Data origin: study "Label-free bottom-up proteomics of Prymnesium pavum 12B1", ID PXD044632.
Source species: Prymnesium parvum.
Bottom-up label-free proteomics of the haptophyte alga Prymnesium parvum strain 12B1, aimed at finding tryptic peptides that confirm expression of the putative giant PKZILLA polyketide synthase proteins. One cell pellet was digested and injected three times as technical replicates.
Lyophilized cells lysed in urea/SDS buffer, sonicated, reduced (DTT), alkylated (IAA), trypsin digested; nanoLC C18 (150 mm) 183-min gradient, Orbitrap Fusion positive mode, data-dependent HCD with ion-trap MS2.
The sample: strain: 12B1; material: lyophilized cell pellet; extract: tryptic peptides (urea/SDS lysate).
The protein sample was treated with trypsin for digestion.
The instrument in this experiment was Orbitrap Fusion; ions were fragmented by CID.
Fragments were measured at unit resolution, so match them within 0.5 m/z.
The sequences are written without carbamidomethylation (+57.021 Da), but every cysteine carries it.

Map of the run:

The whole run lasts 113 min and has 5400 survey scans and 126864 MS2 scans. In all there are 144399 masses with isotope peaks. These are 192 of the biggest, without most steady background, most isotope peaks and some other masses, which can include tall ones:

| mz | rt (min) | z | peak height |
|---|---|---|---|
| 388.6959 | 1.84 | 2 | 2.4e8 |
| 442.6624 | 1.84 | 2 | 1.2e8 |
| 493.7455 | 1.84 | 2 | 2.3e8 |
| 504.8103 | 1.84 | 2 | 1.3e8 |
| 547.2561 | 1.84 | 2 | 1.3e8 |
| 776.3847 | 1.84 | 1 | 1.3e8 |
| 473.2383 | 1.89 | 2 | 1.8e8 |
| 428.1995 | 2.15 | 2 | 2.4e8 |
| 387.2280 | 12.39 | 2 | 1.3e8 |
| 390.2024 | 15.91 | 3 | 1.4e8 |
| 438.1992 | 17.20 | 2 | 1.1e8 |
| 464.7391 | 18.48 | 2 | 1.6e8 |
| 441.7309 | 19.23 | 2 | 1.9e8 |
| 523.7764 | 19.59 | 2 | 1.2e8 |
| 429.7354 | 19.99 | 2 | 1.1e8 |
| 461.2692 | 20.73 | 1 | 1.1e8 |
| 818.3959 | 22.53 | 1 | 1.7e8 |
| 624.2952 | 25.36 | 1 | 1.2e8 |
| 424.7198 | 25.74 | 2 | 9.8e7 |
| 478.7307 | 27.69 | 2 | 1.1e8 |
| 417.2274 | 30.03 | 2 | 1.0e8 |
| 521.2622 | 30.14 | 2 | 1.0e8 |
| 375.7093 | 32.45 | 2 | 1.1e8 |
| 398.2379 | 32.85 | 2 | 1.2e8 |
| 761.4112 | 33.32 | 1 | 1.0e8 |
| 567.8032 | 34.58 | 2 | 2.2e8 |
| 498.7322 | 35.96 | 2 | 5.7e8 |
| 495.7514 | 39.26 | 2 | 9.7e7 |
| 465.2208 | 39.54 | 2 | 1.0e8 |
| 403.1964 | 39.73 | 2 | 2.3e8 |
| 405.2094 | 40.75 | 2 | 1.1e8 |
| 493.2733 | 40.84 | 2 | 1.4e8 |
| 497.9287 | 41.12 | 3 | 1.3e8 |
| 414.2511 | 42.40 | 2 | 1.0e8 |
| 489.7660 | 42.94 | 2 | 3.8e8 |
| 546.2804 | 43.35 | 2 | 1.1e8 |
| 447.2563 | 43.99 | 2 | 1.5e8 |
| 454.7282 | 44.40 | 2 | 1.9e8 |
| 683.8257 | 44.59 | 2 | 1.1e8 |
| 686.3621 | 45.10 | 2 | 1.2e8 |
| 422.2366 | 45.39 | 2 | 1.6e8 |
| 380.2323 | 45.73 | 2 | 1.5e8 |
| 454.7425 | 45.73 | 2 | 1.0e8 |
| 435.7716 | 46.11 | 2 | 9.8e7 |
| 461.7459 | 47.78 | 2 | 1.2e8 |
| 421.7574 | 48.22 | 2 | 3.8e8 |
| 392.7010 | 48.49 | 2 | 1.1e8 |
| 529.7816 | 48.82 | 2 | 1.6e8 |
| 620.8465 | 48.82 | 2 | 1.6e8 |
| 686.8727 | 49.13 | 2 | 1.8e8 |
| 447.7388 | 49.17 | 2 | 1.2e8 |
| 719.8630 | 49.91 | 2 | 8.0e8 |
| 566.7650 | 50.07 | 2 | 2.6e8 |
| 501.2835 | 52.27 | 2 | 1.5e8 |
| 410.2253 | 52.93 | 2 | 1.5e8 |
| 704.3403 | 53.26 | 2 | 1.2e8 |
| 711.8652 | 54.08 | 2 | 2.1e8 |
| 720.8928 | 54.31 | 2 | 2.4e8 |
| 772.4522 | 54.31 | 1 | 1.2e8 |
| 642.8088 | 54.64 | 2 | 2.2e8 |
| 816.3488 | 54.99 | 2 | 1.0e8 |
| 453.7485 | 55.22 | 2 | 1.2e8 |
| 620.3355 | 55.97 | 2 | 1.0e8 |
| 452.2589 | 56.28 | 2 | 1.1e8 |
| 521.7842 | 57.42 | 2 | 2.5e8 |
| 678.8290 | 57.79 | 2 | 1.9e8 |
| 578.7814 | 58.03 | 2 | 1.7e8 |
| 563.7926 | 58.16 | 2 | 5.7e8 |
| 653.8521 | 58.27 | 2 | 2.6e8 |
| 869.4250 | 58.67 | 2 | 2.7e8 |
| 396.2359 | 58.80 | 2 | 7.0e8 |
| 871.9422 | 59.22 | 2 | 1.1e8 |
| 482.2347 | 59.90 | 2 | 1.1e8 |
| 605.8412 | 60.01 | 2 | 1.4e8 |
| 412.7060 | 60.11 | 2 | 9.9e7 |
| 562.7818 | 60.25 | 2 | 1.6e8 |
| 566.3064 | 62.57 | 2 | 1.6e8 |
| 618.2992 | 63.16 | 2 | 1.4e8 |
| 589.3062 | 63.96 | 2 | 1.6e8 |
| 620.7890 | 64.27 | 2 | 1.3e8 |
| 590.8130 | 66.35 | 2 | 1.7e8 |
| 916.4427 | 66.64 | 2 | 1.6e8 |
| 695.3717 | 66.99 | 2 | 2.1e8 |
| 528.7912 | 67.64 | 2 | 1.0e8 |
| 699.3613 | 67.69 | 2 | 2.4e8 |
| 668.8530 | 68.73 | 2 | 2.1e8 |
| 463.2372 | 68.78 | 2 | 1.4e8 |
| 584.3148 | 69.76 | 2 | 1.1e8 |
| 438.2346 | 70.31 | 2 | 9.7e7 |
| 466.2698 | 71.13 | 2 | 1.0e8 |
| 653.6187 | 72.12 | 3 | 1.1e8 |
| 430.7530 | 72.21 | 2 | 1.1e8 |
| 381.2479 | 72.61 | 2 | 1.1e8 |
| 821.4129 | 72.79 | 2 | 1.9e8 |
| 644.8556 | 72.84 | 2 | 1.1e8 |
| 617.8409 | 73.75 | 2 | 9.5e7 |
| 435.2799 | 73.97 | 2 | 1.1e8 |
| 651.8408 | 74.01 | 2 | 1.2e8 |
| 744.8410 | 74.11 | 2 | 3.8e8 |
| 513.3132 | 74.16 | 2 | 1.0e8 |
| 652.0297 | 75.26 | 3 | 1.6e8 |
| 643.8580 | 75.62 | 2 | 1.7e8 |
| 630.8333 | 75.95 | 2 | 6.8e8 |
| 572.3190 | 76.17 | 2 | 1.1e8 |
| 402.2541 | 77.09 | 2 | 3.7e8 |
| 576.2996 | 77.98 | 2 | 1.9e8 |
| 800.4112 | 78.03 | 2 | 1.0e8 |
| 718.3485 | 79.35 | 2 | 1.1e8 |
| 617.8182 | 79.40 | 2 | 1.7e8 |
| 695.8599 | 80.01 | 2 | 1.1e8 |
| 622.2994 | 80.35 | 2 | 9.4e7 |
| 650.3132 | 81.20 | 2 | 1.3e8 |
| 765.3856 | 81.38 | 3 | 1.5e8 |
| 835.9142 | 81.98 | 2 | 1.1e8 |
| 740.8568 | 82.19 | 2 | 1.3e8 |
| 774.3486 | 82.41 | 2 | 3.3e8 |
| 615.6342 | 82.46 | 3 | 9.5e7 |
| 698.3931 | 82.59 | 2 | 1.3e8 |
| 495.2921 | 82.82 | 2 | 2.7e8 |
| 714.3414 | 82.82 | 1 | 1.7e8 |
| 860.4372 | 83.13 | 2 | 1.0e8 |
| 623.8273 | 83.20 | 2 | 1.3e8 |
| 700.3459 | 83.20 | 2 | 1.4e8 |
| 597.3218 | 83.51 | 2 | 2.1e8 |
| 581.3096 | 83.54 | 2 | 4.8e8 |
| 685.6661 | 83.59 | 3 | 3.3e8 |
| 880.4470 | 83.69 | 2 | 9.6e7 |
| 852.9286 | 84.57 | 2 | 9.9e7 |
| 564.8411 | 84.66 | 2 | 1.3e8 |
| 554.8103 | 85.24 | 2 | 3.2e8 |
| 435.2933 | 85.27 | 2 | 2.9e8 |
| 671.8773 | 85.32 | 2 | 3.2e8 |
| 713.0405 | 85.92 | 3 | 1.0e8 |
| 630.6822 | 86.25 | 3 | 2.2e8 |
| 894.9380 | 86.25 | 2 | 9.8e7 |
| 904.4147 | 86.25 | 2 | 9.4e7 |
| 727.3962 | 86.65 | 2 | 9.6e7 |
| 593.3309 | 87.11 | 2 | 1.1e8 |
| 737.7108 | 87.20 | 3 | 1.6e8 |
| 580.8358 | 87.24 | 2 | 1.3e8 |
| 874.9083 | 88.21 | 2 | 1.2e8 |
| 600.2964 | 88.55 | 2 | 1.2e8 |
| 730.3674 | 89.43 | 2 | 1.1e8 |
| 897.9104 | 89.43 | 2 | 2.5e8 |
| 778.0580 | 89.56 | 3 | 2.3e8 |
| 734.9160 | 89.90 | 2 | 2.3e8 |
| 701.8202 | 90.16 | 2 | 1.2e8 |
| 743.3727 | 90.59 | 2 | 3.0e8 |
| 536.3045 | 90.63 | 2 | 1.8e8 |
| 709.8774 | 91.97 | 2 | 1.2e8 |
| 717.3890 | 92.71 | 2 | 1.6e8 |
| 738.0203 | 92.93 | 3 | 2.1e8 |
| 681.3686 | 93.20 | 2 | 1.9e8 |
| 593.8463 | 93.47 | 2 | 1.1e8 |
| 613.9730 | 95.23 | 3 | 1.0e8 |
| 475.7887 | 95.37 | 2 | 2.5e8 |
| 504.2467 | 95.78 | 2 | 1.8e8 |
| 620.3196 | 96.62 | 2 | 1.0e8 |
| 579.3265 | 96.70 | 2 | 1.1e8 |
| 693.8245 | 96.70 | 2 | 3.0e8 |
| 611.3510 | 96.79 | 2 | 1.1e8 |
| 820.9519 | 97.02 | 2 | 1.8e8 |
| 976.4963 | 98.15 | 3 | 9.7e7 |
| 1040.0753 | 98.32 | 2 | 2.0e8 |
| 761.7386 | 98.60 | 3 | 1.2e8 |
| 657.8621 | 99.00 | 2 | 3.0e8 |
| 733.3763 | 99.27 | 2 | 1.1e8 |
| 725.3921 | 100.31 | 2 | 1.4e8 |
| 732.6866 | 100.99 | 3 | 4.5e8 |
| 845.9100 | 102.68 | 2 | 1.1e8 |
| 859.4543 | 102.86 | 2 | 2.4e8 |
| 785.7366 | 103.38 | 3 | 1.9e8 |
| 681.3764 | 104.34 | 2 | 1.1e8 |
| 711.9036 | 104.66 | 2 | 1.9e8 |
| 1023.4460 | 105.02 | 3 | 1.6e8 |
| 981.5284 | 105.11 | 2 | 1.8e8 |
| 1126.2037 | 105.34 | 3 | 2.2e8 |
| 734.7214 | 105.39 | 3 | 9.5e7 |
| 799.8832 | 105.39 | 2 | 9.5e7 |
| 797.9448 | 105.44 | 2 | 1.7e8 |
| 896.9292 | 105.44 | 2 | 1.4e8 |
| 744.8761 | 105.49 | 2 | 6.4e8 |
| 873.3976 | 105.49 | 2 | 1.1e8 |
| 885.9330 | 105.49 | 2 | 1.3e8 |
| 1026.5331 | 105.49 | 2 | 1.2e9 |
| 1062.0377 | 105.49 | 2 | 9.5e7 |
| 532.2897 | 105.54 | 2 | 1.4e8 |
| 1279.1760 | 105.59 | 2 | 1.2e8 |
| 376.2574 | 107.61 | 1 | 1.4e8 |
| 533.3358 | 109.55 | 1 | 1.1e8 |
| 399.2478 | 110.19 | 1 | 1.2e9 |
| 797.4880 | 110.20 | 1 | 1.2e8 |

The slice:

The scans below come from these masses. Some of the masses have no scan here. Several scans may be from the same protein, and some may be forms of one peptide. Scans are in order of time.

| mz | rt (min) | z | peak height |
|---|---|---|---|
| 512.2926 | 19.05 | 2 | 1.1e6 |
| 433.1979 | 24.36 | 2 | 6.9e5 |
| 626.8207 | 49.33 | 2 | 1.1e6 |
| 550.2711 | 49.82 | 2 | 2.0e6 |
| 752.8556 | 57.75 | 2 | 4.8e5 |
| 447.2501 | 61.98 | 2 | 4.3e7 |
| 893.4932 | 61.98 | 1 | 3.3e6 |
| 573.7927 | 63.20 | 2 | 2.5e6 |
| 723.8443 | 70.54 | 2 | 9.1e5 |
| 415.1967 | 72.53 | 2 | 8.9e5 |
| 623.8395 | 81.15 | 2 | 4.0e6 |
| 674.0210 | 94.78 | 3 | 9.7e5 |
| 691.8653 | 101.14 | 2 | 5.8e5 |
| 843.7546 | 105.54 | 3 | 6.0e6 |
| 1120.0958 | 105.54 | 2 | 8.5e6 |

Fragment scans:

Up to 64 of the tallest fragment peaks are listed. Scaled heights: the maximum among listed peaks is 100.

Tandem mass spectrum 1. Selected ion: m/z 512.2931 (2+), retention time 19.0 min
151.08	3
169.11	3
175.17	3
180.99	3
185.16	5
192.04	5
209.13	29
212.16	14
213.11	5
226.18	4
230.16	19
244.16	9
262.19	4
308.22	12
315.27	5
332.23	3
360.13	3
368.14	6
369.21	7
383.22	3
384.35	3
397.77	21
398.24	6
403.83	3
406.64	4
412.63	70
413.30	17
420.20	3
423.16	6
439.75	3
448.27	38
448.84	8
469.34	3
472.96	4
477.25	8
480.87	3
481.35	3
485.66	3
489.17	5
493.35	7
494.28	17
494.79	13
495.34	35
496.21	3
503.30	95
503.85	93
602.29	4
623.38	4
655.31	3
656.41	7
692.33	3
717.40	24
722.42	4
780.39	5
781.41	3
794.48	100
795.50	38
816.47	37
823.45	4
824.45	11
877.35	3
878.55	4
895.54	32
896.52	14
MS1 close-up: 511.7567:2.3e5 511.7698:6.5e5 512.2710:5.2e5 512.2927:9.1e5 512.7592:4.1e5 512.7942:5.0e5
Match: KTPADVPAPK
Reliability: high
Not ruled out: none
Peaks accounted for: b2-H2O (212.16), y2-H2O (226.18), b2 (230.16), y2 (244.16), y3 (315.27), y8^2+ (397.77), b4 (398.24), y9^2+ (448.27), y5-H2O (493.35), y5-NH3 (494.28), b5-H2O (495.34), prec-H2O^2+ (503.30), b7-NH3 (692.33), b8 (780.39), b8 13C (781.41), y8 (794.48), y8 13C (795.50), y9-NH3 (878.55), y9 (895.54), y9 13C (896.52)

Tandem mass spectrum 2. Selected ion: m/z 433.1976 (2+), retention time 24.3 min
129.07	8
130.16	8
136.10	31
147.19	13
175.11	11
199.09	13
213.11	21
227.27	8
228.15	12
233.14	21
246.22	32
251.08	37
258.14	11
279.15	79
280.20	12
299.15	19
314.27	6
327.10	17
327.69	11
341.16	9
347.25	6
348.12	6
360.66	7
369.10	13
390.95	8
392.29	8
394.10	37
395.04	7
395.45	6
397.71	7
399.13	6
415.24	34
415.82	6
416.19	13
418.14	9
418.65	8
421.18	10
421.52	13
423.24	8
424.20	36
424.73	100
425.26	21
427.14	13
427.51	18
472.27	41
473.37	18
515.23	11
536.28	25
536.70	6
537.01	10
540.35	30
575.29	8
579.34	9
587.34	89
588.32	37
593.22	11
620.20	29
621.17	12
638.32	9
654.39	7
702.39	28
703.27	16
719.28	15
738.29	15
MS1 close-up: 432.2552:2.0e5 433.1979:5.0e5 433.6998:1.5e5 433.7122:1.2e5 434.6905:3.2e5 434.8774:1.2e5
Match: YDDPEVK
Reliability: high
Not ruled out: none
Peaks accounted for: y1-H2O (129.07), y1 (147.19), y2-H2O (228.15), y2 (246.22), a2 (251.08), b2 (279.15), b3 (394.10), b3 13C (395.04), prec-H2O^2+ (424.20), y4 (472.27), y5 (587.34), y5 13C (588.32), b5 (620.20), b5 13C (621.17), y6 (702.39), y6 13C (703.27), b6 (719.28)

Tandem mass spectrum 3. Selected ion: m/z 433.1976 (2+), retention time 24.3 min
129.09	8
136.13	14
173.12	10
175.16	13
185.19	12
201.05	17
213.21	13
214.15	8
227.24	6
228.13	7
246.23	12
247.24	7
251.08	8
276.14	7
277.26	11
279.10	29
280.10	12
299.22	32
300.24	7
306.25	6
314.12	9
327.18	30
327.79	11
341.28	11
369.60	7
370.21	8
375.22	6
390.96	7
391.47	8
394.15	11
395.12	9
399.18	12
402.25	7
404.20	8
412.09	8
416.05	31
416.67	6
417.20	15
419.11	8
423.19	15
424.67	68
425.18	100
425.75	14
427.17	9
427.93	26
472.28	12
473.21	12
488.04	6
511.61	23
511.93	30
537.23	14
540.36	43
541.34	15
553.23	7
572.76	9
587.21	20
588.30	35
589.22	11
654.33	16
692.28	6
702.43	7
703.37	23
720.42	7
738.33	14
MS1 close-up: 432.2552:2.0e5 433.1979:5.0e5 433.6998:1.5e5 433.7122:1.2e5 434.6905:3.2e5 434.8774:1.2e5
Same precursor as scan 2 and at about the same time. Shared peaks include that scan's b2, b3, y2, y4, y5 and y6.
Match: YDDPEVK
Reliability: high
Not ruled out: none
Peaks accounted for: y1-H2O (129.09), y2 (246.23), a2 (251.08), b2 (279.10), y3 (375.22), b3 (394.15), prec-H2O^2+ (424.67), prec-NH3^2+ (425.18), y4 (472.28), b4-H2O (473.21), y5 (587.21), y6 (702.43)

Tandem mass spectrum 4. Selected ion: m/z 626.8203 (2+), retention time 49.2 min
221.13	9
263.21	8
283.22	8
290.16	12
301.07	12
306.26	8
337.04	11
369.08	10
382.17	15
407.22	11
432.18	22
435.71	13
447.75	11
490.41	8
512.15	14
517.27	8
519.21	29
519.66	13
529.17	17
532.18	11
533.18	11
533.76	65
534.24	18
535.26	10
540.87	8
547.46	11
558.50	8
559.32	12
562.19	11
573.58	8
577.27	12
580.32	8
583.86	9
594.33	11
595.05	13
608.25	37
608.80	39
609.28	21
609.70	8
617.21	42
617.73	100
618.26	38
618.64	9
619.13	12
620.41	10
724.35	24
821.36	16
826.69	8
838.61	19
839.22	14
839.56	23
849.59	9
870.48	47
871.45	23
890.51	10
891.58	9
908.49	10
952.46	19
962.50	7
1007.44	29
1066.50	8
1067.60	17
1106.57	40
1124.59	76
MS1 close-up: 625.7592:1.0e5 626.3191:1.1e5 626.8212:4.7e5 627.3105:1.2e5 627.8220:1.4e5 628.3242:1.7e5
Match: KGDIDYESVVK
Reliability: high
Not ruled out: none
Peaks accounted for: b3-H2O (283.22), b3 (301.07), y4 (432.18), b5-NH3 (512.15), b5 (529.17), y9^2+ (534.24), prec-H2O^2+ (617.73), y6 (724.35), b7 (821.36), y7 (839.56), b8-H2O (890.51), b8 (908.49), y8 (952.46), b9 (1007.44), y9 (1067.60), b10 (1106.57), y10 (1124.59)

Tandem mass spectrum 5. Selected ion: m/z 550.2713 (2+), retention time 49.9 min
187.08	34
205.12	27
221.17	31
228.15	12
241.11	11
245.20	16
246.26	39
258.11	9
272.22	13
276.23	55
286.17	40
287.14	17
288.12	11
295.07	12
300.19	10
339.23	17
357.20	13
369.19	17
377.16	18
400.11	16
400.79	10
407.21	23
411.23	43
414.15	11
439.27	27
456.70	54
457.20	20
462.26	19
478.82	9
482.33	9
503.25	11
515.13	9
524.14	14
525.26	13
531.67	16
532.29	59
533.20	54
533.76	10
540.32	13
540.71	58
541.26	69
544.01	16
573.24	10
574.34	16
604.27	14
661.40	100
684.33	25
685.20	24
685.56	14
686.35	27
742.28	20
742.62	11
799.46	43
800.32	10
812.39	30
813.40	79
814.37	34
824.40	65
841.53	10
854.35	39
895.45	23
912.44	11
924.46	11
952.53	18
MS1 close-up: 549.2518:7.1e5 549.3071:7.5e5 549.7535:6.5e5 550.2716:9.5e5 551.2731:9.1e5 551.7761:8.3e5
Match: FGAYGAATDVK
Reliability: high
Not ruled out: none
Peaks accounted for: b2-H2O (187.08), b2 (205.12), y2-H2O (228.15), y2 (246.26), b3-H2O (258.11), b3 (276.23), a4 (411.23), b4 (439.27), y4 (462.26), prec-H2O^2+ (541.26), y6 (604.27), y7 (661.40), y8 (824.40), b9 (854.35), y9 (895.45), y10 (952.53)

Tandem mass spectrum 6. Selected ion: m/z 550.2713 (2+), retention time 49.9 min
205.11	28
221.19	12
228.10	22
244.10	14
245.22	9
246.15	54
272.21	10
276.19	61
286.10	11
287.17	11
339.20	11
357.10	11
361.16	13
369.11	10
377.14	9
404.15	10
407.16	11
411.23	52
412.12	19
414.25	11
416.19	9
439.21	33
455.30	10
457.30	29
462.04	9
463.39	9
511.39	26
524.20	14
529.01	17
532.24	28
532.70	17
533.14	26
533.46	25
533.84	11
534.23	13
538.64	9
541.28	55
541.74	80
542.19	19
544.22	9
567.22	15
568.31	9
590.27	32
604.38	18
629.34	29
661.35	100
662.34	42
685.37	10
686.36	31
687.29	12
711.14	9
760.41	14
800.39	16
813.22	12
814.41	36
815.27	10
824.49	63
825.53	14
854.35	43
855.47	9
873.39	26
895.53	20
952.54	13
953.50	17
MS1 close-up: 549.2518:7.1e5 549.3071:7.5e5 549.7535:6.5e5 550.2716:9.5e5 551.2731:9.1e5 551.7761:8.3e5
The same precursor as scan 5 and at about the same time. The peaks in common include scan 5's b4, b9, y2, y6, y7, y8, y9 and y10.
Match: FGAYGAATDVK
Reliability: high
Not ruled out: none
Peaks accounted for: b2 (205.11), y2 (246.15), b3 (276.19), y3 (361.16), a4 (411.23), b4 (439.21), prec-H2O^2+ (541.74), b6 (567.22), y6 (604.38), y7 (661.35), y7 13C (662.34), y8 (824.49), y8 13C (825.53), b9 (854.35), b9 13C (855.47), y9 (895.53), y10 (952.54), b10 (953.50)

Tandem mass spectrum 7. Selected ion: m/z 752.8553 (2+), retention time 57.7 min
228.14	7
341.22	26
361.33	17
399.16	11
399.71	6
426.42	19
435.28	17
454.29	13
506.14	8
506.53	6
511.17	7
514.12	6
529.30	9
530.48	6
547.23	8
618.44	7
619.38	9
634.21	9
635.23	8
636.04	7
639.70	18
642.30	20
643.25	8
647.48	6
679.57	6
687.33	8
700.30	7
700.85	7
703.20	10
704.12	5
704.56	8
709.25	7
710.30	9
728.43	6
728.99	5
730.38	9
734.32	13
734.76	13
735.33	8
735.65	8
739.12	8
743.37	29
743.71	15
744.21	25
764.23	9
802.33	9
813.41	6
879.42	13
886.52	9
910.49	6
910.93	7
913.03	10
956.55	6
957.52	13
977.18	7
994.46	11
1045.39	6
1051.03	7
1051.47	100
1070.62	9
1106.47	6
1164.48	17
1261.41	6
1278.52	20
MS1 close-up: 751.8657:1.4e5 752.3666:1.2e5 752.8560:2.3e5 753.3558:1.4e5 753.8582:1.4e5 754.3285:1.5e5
Match: LLNIGDDEEASNSK
Reliability: high
Not ruled out: none
Peaks accounted for: b3 (341.22), a4 (426.42), y4 (435.28), b4 (454.29), y13-H2O^2+ (687.33), prec-H2O^2+ (743.71), y8 (879.42), y9 (994.46), y10 (1051.47), b10 (1070.62), y11 (1164.48), y12 (1278.52)

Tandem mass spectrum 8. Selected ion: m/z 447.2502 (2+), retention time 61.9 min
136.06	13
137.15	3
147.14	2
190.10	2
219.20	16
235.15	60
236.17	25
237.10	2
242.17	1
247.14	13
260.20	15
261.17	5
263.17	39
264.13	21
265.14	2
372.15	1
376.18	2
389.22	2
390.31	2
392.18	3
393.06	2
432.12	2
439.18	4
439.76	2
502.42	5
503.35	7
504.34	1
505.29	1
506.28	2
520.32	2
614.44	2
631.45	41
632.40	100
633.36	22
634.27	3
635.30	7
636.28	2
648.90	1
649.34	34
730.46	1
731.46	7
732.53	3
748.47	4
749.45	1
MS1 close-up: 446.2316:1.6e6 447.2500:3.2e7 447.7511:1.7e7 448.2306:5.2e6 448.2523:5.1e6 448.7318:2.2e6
Match: YVELEIK
Reliability: high
Not ruled out: none
Peaks accounted for: y1 (147.14), a2 (235.15), y2 (260.20), b2 (263.17), y3 (389.22), b3 (392.18), y4 (502.42), y5 (631.45)

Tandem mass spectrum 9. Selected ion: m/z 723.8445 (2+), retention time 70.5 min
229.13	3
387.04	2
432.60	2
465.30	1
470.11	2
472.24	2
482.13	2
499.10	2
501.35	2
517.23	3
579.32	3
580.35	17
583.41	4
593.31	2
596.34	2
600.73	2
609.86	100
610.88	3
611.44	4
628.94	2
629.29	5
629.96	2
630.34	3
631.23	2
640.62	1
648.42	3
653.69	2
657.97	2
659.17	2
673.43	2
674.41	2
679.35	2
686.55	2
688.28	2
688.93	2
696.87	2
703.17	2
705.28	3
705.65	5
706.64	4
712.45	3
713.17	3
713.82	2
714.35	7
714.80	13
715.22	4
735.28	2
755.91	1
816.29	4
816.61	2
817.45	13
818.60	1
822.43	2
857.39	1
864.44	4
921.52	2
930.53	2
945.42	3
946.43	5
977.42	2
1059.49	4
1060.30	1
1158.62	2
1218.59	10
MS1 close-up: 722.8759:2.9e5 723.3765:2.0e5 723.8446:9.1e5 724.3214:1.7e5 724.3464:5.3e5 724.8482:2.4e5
Match: VEPGSLESMENVR
Reliability: high
Not ruled out: none
Peaks accounted for: b2 (229.13), b5 (470.11), y4 (517.23), b6 (583.41), y11^2+ (609.86), y5 (648.42), b7 (712.45), prec-H2O^2+ (714.80), y6 (735.28), y7 (864.44), b10 (1059.49), b10 13C (1060.30), y11 (1218.59)

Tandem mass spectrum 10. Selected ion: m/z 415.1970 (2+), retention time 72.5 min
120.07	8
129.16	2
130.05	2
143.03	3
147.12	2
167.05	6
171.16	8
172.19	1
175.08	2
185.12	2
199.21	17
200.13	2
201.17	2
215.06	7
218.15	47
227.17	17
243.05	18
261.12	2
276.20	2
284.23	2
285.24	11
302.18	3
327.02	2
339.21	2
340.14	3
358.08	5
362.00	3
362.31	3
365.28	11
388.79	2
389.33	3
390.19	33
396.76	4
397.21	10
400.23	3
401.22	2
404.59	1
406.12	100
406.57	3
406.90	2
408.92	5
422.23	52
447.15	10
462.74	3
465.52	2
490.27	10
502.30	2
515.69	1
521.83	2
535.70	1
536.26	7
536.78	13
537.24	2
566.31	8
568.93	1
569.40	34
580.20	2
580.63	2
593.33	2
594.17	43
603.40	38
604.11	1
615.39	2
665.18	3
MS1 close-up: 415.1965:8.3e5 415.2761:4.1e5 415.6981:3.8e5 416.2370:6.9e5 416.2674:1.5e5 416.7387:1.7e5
Match: EMFGFAK
Reliability: high
Not ruled out: none
Peaks accounted for: imm F (120.07), y1-H2O (129.16), y1 (147.12), y2 (218.15), b2-H2O (243.05), y5^2+ (285.24), y3 (365.28), b3-H2O (390.19), prec-H2O^2+ (406.12), y4 (422.23), b4-H2O (447.15), y5 (569.40), b5-H2O (594.17), b6-H2O (665.18)

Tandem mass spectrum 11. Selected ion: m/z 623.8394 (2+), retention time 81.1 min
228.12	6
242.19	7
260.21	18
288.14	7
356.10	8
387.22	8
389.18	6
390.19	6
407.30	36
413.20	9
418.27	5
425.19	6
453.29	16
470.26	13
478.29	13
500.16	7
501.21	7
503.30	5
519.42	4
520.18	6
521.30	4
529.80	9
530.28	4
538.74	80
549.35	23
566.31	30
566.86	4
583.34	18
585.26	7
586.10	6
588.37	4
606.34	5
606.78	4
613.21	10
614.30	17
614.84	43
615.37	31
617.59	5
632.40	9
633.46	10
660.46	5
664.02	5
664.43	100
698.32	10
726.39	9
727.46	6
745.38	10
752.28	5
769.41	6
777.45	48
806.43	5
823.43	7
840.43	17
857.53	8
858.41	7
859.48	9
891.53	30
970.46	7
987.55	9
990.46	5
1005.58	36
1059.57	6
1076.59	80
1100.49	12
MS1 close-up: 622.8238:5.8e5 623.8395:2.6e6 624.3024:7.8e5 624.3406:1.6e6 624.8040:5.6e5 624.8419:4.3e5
Match: AVANNIDAAFLK
Reliability: high
Not ruled out: none
Peaks accounted for: y2 (260.21), b4 (356.10), y3-NH3 (390.19), y3 (407.30), b5-NH3 (453.29), b5 (470.26), y4 (478.29), y9^2+ (503.30), y10-H2O^2+ (529.80), y10^2+ (538.74), y5 (549.35), b6-NH3 (566.31), b6 (583.34), y11^2+ (588.37), prec-H2O^2+ (614.84), y6 (664.43), b7 (698.32), b8-NH3 (752.28), b8 (769.41), y7 (777.45), b9-NH3 (823.43), b9 (840.43), y8 (891.53), b10-NH3 (970.46), b10 or y9-H2O (987.55), y9 (1005.58), y10-NH3 (1059.57), y10 (1076.59), b11 (1100.49)

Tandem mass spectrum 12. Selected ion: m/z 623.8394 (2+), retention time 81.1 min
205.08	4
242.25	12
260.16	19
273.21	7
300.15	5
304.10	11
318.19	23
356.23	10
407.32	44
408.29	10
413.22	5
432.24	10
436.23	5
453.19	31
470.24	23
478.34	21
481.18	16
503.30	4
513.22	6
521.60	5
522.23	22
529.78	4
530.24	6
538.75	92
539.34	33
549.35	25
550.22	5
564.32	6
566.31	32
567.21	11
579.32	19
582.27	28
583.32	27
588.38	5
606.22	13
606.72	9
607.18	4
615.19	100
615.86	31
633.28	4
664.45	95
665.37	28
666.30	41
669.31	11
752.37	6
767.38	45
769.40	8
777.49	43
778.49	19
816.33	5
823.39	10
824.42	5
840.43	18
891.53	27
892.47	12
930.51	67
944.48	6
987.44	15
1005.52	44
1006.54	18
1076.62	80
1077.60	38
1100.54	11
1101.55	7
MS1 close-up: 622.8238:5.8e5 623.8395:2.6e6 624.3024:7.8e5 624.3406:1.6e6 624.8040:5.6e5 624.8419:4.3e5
Same precursor as scan 11 and at about the same time. The peaks in common include scan 11's y6, y7, y8, y9, y9^2+, y10, y10^2+ and y11^2+.
Match: AVANNIDAAFLK
Reliability: high
Not ruled out: none
Peaks accounted for: b3 or y2-H2O (242.25), y2 (260.16), b4 (356.23), y3 (407.32), y3 13C (408.29), b5-NH3 (453.19), b5 (470.24), y4 (478.34), y9^2+ (503.30), y10-H2O^2+ (529.78), y10^2+ (538.75), y5 (549.35), y5 13C (550.22), b6-NH3 (566.31), b6-NH3 13C (567.21), y11-H2O^2+ (579.32), y11^2+ (588.38), prec-H2O^2+ (615.19), y6 (664.45), y6 13C (665.37), b8-NH3 (752.37), b8 (769.40), y7 (777.49), y7 13C (778.49), b9-NH3 (823.39), b9-NH3 13C (824.42), b9 (840.43), y8 (891.53), y8 13C (892.47), b10 (987.44), y9 (1005.52), y9 13C (1006.54), y10 (1076.62), y10 13C (1077.60), b11 (1100.54), b11 13C (1101.55)

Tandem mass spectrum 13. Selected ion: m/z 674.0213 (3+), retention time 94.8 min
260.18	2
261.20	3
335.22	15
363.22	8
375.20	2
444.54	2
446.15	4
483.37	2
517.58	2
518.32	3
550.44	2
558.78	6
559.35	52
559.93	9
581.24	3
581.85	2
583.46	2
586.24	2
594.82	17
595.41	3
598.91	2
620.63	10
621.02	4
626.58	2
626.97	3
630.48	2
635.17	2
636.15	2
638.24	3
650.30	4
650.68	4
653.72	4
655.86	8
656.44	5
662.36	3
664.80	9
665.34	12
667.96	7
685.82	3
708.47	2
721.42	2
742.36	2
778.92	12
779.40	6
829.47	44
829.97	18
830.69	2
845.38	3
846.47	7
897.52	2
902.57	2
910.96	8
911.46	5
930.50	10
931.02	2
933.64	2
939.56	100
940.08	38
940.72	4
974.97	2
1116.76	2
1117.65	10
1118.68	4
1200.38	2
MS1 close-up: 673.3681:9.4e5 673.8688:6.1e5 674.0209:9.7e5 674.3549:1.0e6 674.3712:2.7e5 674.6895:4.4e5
Match: AAGYTDAELAELKENLLAK
Reliability: high
Not ruled out: none
Peaks accounted for: a4 (335.22), b4 (363.22), b7 (650.30), y14^2+ (778.92), b8 (779.40), y15^2+ (829.47), b16^2+ (845.38), y16^2+ (910.96), y17-H2O^2+ (930.50), y17^2+ (939.56), y18^2+ (974.97)

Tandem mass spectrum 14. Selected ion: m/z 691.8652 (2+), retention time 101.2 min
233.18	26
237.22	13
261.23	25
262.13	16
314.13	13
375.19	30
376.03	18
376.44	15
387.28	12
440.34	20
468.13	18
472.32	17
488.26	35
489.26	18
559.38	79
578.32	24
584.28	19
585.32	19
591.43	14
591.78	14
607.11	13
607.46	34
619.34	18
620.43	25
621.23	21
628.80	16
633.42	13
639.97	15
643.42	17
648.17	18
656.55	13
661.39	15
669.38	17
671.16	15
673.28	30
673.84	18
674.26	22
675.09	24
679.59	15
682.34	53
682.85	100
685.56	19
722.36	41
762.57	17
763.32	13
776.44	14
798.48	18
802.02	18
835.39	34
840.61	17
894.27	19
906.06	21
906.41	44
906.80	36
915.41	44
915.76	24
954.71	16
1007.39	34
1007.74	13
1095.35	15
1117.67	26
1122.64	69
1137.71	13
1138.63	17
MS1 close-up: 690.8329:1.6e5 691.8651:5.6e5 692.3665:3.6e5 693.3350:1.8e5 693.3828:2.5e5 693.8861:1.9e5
Match: FLSEALDGYVLR
Reliability: high
Not ruled out: none
Peaks accounted for: a2 (233.18), b2 (261.23), y3 (387.28), y5 (607.46), b6-H2O (643.42), b6 (661.39), prec-H2O^2+ (682.85), y6 (722.36), b7 (776.44), y7 (835.39), y8 (906.41), b10 (1095.35), y10 (1122.64)

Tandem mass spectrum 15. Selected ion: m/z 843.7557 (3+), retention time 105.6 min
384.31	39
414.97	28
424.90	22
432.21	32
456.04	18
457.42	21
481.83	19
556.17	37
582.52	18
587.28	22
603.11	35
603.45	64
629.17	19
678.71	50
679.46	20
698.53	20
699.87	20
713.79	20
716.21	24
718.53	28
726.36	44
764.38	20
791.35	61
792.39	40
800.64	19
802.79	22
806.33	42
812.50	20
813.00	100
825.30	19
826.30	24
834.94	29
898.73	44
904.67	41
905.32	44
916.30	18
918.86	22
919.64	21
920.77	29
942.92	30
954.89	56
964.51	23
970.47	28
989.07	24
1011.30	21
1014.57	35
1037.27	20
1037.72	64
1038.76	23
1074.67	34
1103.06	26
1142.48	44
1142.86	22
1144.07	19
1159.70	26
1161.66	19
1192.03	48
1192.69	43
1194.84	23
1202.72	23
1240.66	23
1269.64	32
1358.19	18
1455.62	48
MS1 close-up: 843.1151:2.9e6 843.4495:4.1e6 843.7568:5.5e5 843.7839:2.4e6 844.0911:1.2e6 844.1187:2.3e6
Match: AAMMGITGMVAHNAVGVDSLFPIVQ
Reliability: fairly high
Not ruled out: none
Peaks accounted for: y5 (603.45), b14^2+ (678.71), y6-H2O (698.53), b17^2+ (806.33), y17^2+ or b19-H2O^2+ (898.73), b21^2+ (1037.72), y10 (1074.67), b23^2+ (1142.48), b24^2+ (1192.03), b15 (1455.62)

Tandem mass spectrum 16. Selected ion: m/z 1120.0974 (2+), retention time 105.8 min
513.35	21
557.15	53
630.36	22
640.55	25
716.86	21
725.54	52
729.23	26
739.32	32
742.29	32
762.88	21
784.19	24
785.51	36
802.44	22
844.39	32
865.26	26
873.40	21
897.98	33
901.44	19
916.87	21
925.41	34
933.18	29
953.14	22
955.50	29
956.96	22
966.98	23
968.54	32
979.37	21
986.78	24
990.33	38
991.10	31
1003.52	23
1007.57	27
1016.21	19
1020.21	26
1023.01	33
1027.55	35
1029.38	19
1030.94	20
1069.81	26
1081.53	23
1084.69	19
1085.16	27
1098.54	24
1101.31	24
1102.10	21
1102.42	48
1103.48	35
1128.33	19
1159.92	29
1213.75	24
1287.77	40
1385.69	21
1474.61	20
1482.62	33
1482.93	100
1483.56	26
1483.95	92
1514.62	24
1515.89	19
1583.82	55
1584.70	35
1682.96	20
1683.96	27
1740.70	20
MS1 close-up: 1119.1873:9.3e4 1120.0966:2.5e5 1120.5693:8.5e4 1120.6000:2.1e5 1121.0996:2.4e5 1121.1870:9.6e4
Match: AEGEIGVTPP(ox)LGVYDPLNLLR
Reliability: low
Not ruled out: AEGEIGVTP(ox)PLGVYDPLNLLR, very low
Peaks accounted for, assuming the first: b6 (557.15), y6 (725.54), a8 (729.23), b8-H2O (739.32), y13^2+ (742.29), y8 (1003.52), y19^2+ (1020.21), y20^2+ or y9-H2O (1084.69), y9 (1102.42), y9 13C (1103.48), y12 (1385.69), y13 (1482.93), b15 (1514.62), y14 (1583.82), y14 13C (1584.70), y15 (1682.96)

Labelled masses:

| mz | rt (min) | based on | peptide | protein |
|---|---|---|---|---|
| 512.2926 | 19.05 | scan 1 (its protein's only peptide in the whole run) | KTPADVPAPK | Receptor expression-enhancing protein (A0AB34K8G8) (rests on one peptide) |
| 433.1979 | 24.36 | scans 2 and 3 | YDDPEVK | Uncharacterized protein (A0AB34JEX7) |
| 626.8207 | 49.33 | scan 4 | KGDIDYESVVK | AAA+ ATPase domain-containing protein (A0AB34JUY0) |
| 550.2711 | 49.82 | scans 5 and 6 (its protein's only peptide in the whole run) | FGAYGAATDVK | Uncharacterized protein (A0AB34JNX7) (rests on one peptide) |
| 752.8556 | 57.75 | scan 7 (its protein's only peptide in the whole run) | LLNIGDDEEASNSK | Phosphoinositide phospholipase C (A0AB34JBM4) (rests on one peptide) |
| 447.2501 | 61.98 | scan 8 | YVELEIK | Uncharacterized protein (A0AB34JEX7) |
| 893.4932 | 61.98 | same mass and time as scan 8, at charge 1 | YVELEIK | Uncharacterized protein (A0AB34JEX7) |
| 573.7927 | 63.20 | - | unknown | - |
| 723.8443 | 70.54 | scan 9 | VEPGSLESMENVR | WW domain-containing protein (A0AB34IRE8) |
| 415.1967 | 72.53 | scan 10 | EMFGFAK | AAA+ ATPase domain-containing protein (A0AB34JUY0) |
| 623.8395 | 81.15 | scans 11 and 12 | AVANNIDAAFLK | AAA+ ATPase domain-containing protein (A0AB34JUY0) |
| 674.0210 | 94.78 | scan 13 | AAGYTDAELAELKENLLAK | WW domain-containing protein (A0AB34IRE8) |
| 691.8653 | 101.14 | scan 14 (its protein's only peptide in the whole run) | FLSEALDGYVLR | ABC transporter domain-containing protein (A0AB34JHY1) (rests on one peptide) |
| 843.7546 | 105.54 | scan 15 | AAMMGITGMVAHNAVGVDSLFPIVQ | Uncharacterized protein (A0AB34JEX7) |
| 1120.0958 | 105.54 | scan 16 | AEGEIGVTPP(ox)LGVYDPLNLLR (uncertain) | Uncharacterized protein (A0AB34JEX7), if the peptide is right |

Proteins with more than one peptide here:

- Scans 2, 3, 8 and 15: 3 peptides of Uncharacterized protein (AB1Y20_023636, A0AB34JEX7). These scans cover residues 62-68, 154-160 and 173-197 of its 197 residues. Scan 16 may belong here too.
- Scans 4, 10, 11 and 12: 3 peptides of AAA+ ATPase domain-containing protein (AB1Y20_019606, A0AB34JUY0). These scans cover residues 197-208, 228-234 and 334-344 of its 400 residues.
- Scans 9 and 13: 2 peptides of WW domain-containing protein (AB1Y20_010417, A0AB34IRE8). These scans cover residues 819-837 and 1126-1138 of its 1155 residues.